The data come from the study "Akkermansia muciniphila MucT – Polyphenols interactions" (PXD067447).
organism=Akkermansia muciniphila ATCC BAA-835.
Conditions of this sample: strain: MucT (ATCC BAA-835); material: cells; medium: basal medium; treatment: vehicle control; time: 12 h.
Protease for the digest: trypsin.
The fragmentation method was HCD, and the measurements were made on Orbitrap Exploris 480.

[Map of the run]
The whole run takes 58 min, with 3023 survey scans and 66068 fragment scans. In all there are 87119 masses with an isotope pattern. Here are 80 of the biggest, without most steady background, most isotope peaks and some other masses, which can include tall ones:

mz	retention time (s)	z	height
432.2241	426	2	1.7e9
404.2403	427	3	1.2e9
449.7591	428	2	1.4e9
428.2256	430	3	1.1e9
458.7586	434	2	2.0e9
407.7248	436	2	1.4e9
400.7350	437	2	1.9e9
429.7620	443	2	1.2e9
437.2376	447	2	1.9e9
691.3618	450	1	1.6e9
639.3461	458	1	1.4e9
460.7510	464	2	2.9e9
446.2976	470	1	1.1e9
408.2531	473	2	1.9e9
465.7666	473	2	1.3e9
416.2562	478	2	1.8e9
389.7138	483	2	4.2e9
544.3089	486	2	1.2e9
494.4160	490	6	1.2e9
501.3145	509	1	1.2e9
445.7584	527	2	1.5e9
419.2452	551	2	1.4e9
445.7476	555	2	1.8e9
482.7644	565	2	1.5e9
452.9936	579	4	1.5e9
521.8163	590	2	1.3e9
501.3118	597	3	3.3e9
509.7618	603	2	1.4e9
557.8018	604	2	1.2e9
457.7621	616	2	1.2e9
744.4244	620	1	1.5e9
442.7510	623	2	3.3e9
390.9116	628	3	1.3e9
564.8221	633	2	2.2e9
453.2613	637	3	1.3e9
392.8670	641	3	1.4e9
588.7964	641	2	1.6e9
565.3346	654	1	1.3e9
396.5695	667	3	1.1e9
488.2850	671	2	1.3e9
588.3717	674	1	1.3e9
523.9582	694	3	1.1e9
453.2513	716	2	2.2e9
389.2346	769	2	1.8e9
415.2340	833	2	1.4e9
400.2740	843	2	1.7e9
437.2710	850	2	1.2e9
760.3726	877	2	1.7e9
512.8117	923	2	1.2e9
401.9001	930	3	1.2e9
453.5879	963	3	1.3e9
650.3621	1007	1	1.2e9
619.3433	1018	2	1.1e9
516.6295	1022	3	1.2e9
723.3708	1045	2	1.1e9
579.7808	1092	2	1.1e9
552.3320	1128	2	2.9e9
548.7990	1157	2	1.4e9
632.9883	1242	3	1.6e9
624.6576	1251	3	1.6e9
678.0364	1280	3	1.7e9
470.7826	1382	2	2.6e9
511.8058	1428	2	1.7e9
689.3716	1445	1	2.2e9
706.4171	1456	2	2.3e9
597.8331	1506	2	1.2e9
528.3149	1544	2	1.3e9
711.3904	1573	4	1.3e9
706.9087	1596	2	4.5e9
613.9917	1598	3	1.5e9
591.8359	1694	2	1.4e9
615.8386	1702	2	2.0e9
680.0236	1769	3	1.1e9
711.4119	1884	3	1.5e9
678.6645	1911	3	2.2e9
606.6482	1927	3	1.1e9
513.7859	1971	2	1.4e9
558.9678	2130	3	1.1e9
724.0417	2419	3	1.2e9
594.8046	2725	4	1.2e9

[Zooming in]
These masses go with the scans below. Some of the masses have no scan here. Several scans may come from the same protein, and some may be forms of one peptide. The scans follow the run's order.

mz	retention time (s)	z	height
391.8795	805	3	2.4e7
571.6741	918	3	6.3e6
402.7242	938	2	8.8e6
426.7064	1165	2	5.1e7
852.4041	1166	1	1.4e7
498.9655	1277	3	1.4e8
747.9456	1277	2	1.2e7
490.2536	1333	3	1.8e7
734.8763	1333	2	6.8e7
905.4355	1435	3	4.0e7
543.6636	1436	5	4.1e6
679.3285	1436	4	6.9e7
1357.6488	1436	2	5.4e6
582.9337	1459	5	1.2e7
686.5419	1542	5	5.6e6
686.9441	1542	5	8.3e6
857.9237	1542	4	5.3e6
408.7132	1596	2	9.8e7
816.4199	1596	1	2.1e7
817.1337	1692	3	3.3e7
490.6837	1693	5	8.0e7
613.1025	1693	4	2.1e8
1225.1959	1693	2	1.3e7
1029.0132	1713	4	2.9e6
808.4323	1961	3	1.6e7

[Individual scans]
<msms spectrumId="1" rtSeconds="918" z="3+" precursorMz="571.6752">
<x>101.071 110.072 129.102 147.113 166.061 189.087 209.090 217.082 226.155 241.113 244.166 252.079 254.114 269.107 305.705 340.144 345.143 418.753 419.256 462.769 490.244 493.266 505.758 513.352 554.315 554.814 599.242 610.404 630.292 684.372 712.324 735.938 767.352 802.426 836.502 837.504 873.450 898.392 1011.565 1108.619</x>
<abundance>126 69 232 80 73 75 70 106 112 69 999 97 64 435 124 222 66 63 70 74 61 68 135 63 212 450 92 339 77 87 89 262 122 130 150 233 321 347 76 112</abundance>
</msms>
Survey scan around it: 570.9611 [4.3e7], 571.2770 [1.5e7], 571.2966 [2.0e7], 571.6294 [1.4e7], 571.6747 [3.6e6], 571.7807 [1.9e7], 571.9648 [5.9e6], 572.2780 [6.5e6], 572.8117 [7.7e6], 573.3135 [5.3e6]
Best candidate: NKPFLLVVGHKAPHR
Estimated confidence: low
From: Sulfatase (Amuc_1074, B2UR15), if the peptide is right
Marked peaks:
y13²⁺	735.938
imm H	110.072
Another precursor seems to contribute: MHAMQLADPK (2+), giving y1 147.113, y2 244.166, b2 269.107, b3 340.144, b5 599.242, b6 712.324, y8 873.450, b8 898.392

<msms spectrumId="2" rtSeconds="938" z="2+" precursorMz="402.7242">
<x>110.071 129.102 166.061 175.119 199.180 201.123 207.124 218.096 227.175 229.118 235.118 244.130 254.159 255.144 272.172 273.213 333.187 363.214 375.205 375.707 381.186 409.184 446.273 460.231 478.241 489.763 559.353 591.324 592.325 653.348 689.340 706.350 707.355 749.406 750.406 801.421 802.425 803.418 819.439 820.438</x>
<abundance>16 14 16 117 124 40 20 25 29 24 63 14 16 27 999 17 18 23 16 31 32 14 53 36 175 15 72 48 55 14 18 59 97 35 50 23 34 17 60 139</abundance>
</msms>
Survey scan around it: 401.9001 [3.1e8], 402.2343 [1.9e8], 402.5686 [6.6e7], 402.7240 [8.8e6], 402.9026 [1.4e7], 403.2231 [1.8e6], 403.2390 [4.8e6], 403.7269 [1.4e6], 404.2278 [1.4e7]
Best candidate: AC(+71.04)ILTGR
Estimated confidence: low
Competing matches: GGMLSALR [very low]
From: Sulfatase (Amuc_1074, B2UR15), if the peptide is right
Marked peaks for the leading candidate:
y1	175.119
y5	559.353
y4	446.273
a2	218.096
y3	333.187

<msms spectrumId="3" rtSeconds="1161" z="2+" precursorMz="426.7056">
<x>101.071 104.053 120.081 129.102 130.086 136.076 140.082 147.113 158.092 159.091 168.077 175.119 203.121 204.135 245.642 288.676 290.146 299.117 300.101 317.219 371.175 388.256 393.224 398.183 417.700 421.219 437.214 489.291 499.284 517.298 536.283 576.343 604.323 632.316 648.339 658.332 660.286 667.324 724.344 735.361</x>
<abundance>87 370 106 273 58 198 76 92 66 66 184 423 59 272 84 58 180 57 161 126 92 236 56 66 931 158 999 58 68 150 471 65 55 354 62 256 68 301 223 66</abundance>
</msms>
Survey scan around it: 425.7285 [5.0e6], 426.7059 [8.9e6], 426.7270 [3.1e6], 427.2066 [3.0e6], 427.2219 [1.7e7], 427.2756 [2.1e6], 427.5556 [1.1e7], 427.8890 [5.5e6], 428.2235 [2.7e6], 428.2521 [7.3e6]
Best candidate: QGMVFDR
Estimated confidence: high
From: Sulfatase (Amuc_1074, B2UR15)
Marked peaks:
y3	437.214
parent-H2O²⁺	417.700
y4	536.283
y1	175.119
imm M	104.053
y5	667.324
y6	724.344
b2-H2O	168.077
y2	290.146
b3-NH3	300.101
imm F	120.081
a1	101.071
b6-H2O	660.286
b4-H2O	398.183
a2	158.092
b3-H2O	299.117
Another precursor seems to contribute: YRTPNMEALGK (3+), giving y1 147.113, y2 204.135, y3 317.219, y4 388.256, b3 421.219, y5 517.298, b5 632.316, y6 648.339

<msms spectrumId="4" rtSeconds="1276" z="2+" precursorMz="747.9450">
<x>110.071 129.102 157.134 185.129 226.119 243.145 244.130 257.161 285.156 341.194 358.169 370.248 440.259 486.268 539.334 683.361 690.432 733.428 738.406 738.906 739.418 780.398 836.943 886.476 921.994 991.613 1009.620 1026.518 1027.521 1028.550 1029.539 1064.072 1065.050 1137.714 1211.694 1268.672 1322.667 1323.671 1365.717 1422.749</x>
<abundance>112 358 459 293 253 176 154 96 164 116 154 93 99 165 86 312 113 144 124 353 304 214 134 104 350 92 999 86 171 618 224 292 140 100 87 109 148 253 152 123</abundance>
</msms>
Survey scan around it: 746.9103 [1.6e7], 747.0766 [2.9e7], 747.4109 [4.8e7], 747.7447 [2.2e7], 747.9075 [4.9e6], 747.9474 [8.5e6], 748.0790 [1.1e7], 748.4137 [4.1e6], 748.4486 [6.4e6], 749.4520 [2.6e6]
Best candidate: DKNKPFLLVVGHK
Estimated confidence: high
From: Sulfatase (Amuc_1074, B2UR15)
Marked peaks:
y9	1009.620
y1-H2O	129.102
b2-H2O	226.119
b4	486.268
b2	244.130
b3	358.169
y3	341.194
y12²⁺	690.432
imm H	110.071
y10	1137.714
y4	440.259
y5	539.334

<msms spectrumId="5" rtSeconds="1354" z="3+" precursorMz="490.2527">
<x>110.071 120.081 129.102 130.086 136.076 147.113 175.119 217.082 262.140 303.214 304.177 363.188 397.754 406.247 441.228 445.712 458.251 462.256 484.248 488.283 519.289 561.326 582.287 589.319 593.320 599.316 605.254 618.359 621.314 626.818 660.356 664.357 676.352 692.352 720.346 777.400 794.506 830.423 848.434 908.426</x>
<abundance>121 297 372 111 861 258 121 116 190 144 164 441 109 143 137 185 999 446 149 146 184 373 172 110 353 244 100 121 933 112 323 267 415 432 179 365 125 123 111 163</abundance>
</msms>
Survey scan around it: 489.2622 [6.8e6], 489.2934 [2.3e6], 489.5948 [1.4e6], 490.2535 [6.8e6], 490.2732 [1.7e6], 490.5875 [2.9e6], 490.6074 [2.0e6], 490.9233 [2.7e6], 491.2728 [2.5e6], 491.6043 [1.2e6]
Best candidate: RFPGYATDVVTDK
Estimated confidence: high
From: Sulfatase (Amuc_1074, B2UR15)
Marked peaks:
b4	458.251
b5	621.314
imm Y	136.076
y4	462.256
y3	363.188
b6	692.352
y6	676.352
y5	561.326
y1-H2O	129.102
y7	777.400
a5	593.320
imm F	120.081
a6	664.357
y1	147.113
y2	262.140
b8-H2O²⁺	445.712
b2	304.177
b8	908.426
parent-H2O³⁺	484.248
b4-NH3	441.228
y8-H2O	830.423
int. TD	217.082
y8	848.434
y1-NH3	130.086
int. PGYATD	605.254

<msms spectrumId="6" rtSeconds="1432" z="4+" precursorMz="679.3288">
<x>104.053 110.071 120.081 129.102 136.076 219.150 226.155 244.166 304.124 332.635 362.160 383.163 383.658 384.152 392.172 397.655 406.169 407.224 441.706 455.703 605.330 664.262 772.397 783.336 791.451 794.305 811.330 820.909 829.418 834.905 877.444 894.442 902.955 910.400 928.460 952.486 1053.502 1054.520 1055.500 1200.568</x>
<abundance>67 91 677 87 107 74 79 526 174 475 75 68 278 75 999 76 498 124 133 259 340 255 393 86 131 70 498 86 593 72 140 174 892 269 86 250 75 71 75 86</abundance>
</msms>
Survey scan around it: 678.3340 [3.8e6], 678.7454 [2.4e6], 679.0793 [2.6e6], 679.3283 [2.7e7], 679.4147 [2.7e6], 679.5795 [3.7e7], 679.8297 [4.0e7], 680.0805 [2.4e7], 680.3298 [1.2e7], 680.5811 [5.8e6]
Best candidate: HSHMNGFVFNGQRPLDGSQPTYPK
Estimated confidence: fairly high
From: Sulfatase (Amuc_1074, B2UR15)
Marked peaks:
y16²⁺	902.955
imm F	120.081
y15²⁺	829.418
y2	244.166
b7	811.330
b7²⁺	406.169
b6²⁺	332.635
y14²⁺	772.397
y5	605.330
b8	910.400
b8²⁺	455.703
b6	664.262
y17²⁺	952.486
b5²⁺	304.124
y16-NH3²⁺	894.442
y8	877.444
imm Y	136.076
imm H	110.071
y1-H2O	129.102
a7	783.336
y15-NH3²⁺	820.909
y2-H2O	226.155
b7-NH3²⁺	397.655
b3	362.160
b7-NH3	794.305
imm M	104.053

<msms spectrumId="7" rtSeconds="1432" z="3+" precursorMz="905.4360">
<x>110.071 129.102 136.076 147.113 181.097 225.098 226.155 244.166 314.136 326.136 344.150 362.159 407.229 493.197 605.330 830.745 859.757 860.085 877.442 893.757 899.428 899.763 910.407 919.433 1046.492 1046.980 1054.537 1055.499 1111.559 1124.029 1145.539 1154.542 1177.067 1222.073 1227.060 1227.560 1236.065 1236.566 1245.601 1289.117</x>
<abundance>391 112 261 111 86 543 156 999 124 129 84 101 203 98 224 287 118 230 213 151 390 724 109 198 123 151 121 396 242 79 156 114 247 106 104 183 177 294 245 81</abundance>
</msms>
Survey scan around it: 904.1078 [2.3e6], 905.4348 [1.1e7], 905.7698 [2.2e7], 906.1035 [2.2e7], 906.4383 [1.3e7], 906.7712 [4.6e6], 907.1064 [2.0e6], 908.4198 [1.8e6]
The same neutral mass as scan 6, in a different charge state and at about the same time. Recurring here: that scan's b3, b8, y2, y5 and y8.
Best candidate: HSHMNGFVFNGQRPLDGSQPTYPK
Estimated confidence: fairly high
From: Sulfatase (Amuc_1074, B2UR15)
Marked peaks:
y2	244.166
parent-NH3³⁺	899.763
b2	225.098
b19²⁺	1055.499
imm H	110.071
parent-H2O³⁺	899.428
b22²⁺ M+1	1236.566
imm Y	136.076
y21²⁺	1177.067
y22²⁺	1245.601
y20²⁺	1111.559
y5	605.330
y8	877.442
y3	407.229
b16²⁺	919.433
b22-NH3²⁺	1227.560
b22²⁺	1236.065
b21-H2O²⁺	1145.539
y2-H2O	226.155
b19-NH3²⁺	1046.980
b19-H2O²⁺	1046.492
y19²⁺	1054.537
b21²⁺	1154.542
y1-H2O	129.102
y1	147.113
b8	910.407
b22-H2O²⁺	1227.060
b3	362.159
b4	493.197
b3-H2O	344.150
y23²⁺	1289.117

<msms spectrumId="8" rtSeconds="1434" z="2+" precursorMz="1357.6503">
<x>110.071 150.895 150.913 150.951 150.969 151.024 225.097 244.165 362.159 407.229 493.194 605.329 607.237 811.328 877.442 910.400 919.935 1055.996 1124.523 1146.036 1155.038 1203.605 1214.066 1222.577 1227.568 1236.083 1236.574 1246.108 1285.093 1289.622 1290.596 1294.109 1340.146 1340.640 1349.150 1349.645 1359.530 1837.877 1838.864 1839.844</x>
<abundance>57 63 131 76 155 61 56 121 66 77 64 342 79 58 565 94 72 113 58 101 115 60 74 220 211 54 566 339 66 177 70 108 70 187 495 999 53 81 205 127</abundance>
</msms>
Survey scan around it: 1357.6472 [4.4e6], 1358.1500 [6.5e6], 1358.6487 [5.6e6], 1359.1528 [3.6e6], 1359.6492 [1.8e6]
Same neutral mass as scan 6, in a different charge state and at about the same time. The peaks in common include that scan's b3, b7, b8, y2, y5 and y8.
Best candidate: HSHMNGFVFNGQRPLDGSQPTYPK
Estimated confidence: fairly high
From: Sulfatase (Amuc_1074, B2UR15)
Marked peaks:
parent-NH3²⁺ M+1	1349.645
y22-H2O²⁺	1236.574
y8	877.442
parent-NH3²⁺	1349.150
y5	605.329
b22-NH3²⁺	1227.568
y2	244.165
b21-NH3²⁺	1146.036
b8	910.400
b16	1837.877
b5	607.237
y3	407.229
b3	362.159
b4	493.194
b7	811.328
imm H	110.071
b2	225.097
b22²⁺	1236.083

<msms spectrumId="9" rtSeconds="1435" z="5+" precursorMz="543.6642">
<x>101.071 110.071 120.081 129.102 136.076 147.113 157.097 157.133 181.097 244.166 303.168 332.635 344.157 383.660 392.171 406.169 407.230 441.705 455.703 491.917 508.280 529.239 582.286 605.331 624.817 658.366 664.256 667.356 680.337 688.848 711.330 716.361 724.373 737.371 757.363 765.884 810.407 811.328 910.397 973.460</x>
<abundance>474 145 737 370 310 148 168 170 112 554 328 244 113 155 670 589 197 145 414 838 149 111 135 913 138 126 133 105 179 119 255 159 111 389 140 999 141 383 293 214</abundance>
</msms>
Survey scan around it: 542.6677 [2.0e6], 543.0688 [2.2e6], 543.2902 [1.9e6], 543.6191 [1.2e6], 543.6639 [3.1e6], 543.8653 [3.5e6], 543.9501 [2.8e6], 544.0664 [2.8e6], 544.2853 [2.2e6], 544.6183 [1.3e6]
The same neutral mass as scan 8, at another charge and at about the same time. The peaks in common include scan 8's b7, b8, y2, y3 and y5.
Best candidate: HSHMNGFVFNGQRPLDGSQPTYPK
Estimated confidence: fairly high
From: Sulfatase (Amuc_1074, B2UR15)
Marked peaks:
y5	605.331
imm F	120.081
b7²⁺	406.169
y2	244.166
imm Q	101.071
b8²⁺	455.703
b7	811.328
y1-H2O	129.102
y5²⁺	303.168
imm Y	136.076
b8	910.397
b6²⁺	332.635
y3	407.230
y6-NH3	716.361
y4	508.280
y1	147.113
imm H	110.071
b6	664.256
b9²⁺	529.239

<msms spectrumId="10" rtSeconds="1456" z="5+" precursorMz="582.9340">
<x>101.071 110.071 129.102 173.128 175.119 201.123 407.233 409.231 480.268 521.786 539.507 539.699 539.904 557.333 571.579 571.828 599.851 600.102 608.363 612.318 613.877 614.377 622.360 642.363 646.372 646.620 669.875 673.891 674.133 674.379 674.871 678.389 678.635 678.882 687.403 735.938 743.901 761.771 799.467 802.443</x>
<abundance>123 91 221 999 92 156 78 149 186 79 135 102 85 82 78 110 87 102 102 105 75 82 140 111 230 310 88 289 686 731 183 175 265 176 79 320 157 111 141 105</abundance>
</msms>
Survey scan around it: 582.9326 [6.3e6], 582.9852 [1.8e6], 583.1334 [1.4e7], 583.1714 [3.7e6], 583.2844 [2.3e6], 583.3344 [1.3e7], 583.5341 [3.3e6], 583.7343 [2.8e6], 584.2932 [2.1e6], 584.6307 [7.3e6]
Best candidate: SIQWLGNRDKNKPFLLVVGHKAPHR
Estimated confidence: high
From: Sulfatase (Amuc_1074, B2UR15)
Marked peaks:
a2	173.128
y13²⁺	735.938
y4	480.268
b2	201.123
y3	409.231
y21³⁺	799.467
imm Q	101.071
y20³⁺	761.771
y7	802.443
y5	608.363
y1	175.119
imm H	110.071
y10²⁺	557.333
y16³⁺	614.377
y11²⁺	613.877

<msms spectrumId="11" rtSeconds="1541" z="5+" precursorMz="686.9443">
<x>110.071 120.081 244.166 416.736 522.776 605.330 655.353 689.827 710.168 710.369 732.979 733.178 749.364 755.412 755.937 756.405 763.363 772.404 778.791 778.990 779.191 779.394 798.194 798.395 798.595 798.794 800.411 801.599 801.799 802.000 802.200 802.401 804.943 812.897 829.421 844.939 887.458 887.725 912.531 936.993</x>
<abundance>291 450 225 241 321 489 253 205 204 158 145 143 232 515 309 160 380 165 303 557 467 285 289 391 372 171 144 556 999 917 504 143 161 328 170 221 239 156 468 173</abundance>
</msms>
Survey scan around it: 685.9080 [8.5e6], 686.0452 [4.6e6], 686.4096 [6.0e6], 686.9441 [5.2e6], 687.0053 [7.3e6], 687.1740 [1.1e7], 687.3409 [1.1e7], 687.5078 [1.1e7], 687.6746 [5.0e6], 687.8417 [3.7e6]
Best candidate: ACILTGRHSHMNGFVFNGQRPLDGSQPTYPK picked at isotope +2
Estimated confidence: low
From: Sulfatase (Amuc_1074, B2UR15), if the peptide is right
Marked peaks:
y5	605.330
imm F	120.081
b14²⁺	763.363
b15²⁺	812.897
imm H	110.071
y2	244.166
b13²⁺	689.827
y15²⁺	829.421
y14²⁺	772.404

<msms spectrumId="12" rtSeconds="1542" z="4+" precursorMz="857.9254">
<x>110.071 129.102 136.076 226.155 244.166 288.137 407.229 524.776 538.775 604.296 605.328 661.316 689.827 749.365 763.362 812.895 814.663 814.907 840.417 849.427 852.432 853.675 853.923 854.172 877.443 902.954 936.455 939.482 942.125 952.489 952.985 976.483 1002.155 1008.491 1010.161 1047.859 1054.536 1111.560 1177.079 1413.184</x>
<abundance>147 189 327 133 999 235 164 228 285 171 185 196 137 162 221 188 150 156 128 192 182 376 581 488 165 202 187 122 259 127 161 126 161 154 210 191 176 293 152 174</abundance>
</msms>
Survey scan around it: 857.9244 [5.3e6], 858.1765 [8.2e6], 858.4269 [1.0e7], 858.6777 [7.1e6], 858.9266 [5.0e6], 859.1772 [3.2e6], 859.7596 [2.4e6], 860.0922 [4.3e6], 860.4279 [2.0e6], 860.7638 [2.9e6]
Against scan 7, this peptide measures about 714.39 Da heavier. Recurring here: scan 7's y2, y3, y5, y8, y19²⁺, y20²⁺ and y21²⁺. Shifted by that mass: scan 7's b2 to 939.482 (b9 here).
Best candidate: ACILTGRHSHMNGFVFNGQRPLDGSQPTYPK
Estimated confidence: fairly high
From: Sulfatase (Amuc_1074, B2UR15)
Marked peaks:
y2	244.166
parent-NH3⁴⁺ M+1	853.923
parent-NH3⁴⁺ M+2	854.172
parent-NH3⁴⁺	853.675
imm Y	136.076
y20²⁺	1111.560
b10²⁺	538.775
b26³⁺	942.125
b3	288.137
b14²⁺	763.362
y27³⁺	1010.161
y16²⁺	902.954
b12²⁺	661.316
y28³⁺	1047.859
y1-H2O	129.102
b15²⁺	812.895
y5	605.328
y19²⁺	1054.536
b11²⁺	604.296
y8	877.443
y3	407.229
y17²⁺ M+1	952.985
y21²⁺	1177.079
imm H	110.071
b13²⁺	689.827
y2-H2O	226.155
y17²⁺	952.489
y26³⁺	976.483
b9	939.482

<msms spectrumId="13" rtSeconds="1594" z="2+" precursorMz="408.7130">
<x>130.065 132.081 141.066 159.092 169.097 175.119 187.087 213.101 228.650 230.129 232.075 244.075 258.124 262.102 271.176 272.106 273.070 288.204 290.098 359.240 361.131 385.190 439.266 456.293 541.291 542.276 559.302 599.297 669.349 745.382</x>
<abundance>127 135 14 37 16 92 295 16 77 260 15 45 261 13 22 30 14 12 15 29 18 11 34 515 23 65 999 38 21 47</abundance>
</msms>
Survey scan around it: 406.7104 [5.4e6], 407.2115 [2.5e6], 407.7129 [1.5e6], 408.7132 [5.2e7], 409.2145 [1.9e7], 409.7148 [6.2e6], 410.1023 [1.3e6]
Best candidate: AWCPALR
Estimated confidence: high
From: Sulfatase (Amuc_1074, B2UR15)
Marked peaks:
y5	559.302
y4	456.293
b2	258.124
a2	230.129
y1	175.119
y4²⁺	228.650
y5-NH3	542.276
y6	745.382
imm W	159.092
y4-NH3	439.266
int. CPA	272.106
y3	359.240
y2-NH3	271.176
b3	361.131
int. PA	169.097
int. WC	290.098
int. WC-CO	262.102
y2	288.204
int. CPAL	385.190

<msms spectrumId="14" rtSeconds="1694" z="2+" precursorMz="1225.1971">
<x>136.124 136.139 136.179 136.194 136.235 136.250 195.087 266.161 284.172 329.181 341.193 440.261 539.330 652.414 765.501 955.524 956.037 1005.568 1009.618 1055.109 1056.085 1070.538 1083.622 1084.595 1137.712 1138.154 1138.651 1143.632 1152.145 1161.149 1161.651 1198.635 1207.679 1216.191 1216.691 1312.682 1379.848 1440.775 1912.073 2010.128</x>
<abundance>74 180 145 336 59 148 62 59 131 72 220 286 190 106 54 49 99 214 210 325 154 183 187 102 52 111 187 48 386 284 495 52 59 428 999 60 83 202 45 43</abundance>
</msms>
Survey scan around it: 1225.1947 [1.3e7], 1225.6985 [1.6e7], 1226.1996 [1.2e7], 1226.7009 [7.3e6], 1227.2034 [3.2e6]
Compared with scan 4, this peptide measures about 954.50 Da heavier. Shared peaks include that scan's y3, y4, y5, y9 and y10. Shifted by that mass: that scan's b2 to 1198.635 (b10 here), b3 to 1312.682 (b11 here), b4 to 1440.775 (b12 here).
Best candidate: SIQWLGNRDKNKPFLLVVGHK
Estimated confidence: high
From: Sulfatase (Amuc_1074, B2UR15)
Marked peaks:
parent-NH3²⁺	1216.691
parent-H2O²⁺	1216.191
b20²⁺	1152.145
b18²⁺	1055.109
y4	440.261
y3	341.193
b17²⁺	1005.568
y9	1009.618
b12	1440.775
y5	539.330
b19²⁺	1083.622
b9	1070.538
y2	284.172
y6	652.414
b16²⁺	956.037
y12	1379.848
b3	329.181
int. GH	195.087
b11	1312.682
y2-H2O	266.161
y7	765.501
b10	1198.635
y10	1137.712
b8	955.524
b20-NH3²⁺	1143.632
b17	2010.128

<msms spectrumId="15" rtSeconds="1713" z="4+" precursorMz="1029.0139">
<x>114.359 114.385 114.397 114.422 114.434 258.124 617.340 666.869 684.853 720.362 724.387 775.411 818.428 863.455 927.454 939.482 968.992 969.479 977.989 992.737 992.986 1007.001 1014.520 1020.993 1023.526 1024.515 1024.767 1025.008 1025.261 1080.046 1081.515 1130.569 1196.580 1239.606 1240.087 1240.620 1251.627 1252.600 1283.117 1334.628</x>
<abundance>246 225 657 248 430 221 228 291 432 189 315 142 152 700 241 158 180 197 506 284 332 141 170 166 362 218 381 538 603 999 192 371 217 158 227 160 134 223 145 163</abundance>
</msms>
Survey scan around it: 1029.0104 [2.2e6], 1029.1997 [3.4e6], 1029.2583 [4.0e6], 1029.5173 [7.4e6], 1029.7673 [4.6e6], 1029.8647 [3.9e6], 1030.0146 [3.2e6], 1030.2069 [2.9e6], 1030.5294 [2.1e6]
Best candidate: AWCPALRHLGKVDTSSMTPPANFHDDYANRPEFLKK
Estimated confidence: fairly high
From: Sulfatase (Amuc_1074, B2UR15)
Marked peaks:
y18²⁺	1080.046
parent-NH3⁴⁺ M+2	1025.261
parent-NH3⁴⁺ M+1	1025.008
b18²⁺	977.989
parent-NH3⁴⁺	1024.767
y19²⁺	1130.569
b13²⁺	724.387
b12²⁺	666.869
b17²⁺	927.454
b11²⁺	617.340
b2	258.124
parent-H2O⁴⁺	1024.515
b18-NH3²⁺	969.479
y18³⁺	720.362
b18-H2O²⁺	968.992
y21²⁺	1239.606
b15²⁺	818.428
y22²⁺	1283.117
y33³⁺	1251.627

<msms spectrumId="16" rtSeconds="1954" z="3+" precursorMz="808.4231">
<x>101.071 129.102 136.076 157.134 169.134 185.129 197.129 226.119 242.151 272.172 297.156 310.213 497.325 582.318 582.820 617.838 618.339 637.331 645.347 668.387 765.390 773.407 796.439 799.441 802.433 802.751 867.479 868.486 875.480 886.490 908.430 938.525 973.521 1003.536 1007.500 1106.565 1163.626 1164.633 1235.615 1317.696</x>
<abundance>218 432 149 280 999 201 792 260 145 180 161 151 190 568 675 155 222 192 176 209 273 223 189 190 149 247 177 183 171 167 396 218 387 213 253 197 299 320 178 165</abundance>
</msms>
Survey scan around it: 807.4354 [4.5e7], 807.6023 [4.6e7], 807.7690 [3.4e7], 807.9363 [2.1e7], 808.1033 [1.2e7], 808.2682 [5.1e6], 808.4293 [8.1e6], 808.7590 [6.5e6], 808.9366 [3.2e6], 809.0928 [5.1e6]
Best candidate: RFPGYATDVVTDKSIQWLGNR
Estimated confidence: fairly high
From: Sulfatase (Amuc_1074, B2UR15)
Marked peaks:
b8	908.430
y8	973.521
b9	1007.500
parent-NH3³⁺	802.751
y6	773.407
imm Q	101.071
b10	1106.565
y5	645.347
y7	886.490
y11	1317.696
imm Y	136.076

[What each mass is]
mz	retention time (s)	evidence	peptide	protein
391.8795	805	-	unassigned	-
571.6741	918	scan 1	NKPFLLVVGHKAPHR (uncertain)	Sulfatase (B2UR15), if the peptide is right
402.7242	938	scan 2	AC(+71.04)ILTGR (only a guess)	Sulfatase (B2UR15), if the peptide is right
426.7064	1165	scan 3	QGMVFDR	Sulfatase (B2UR15)
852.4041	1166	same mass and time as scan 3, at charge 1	QGMVFDR	Sulfatase (B2UR15)
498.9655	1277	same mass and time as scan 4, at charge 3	DKNKPFLLVVGHK	Sulfatase (B2UR15)
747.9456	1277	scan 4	DKNKPFLLVVGHK	Sulfatase (B2UR15)
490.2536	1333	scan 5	RFPGYATDVVTDK	Sulfatase (B2UR15)
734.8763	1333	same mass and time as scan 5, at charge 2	RFPGYATDVVTDK	Sulfatase (B2UR15)
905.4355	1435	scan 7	HSHMNGFVFNGQRPLDGSQPTYPK	Sulfatase (B2UR15)
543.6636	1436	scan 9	HSHMNGFVFNGQRPLDGSQPTYPK	Sulfatase (B2UR15)
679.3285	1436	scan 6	HSHMNGFVFNGQRPLDGSQPTYPK	Sulfatase (B2UR15)
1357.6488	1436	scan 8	HSHMNGFVFNGQRPLDGSQPTYPK	Sulfatase (B2UR15)
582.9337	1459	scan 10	SIQWLGNRDKNKPFLLVVGHKAPHR	Sulfatase (B2UR15)
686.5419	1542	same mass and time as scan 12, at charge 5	ACILTGRHSHMNGFVFNGQRPLDGSQPTYPK	Sulfatase (B2UR15)
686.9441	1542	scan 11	ACILTGRHSHMNGFVFNGQRPLDGSQPTYPK picked at isotope +2 (uncertain)	Sulfatase (B2UR15), if the peptide is right
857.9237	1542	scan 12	ACILTGRHSHMNGFVFNGQRPLDGSQPTYPK	Sulfatase (B2UR15)
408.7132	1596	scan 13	AWCPALR	Sulfatase (B2UR15)
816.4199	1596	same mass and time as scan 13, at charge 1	AWCPALR	Sulfatase (B2UR15)
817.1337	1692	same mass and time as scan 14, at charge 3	SIQWLGNRDKNKPFLLVVGHK	Sulfatase (B2UR15)
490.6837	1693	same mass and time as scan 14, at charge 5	SIQWLGNRDKNKPFLLVVGHK	Sulfatase (B2UR15)
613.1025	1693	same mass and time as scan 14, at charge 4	SIQWLGNRDKNKPFLLVVGHK	Sulfatase (B2UR15)
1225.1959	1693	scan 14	SIQWLGNRDKNKPFLLVVGHK	Sulfatase (B2UR15)
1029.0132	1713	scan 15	AWCPALRHLGKVDTSSMTPPANFHDDYANRPEFLKK	Sulfatase (B2UR15)
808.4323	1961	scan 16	RFPGYATDVVTDKSIQWLGNR	Sulfatase (B2UR15)

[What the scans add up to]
- Scans 3, 4, 5, 6, 7, 8, 9, 10, 12, 13, 14, 15 and 16: 10 peptides of Sulfatase (Amuc_1074, B2UR15). These scans cover residues 67-73, 86-116 and 170-243 of its 552 residues. Scans 1, 2 and 11 may belong here too.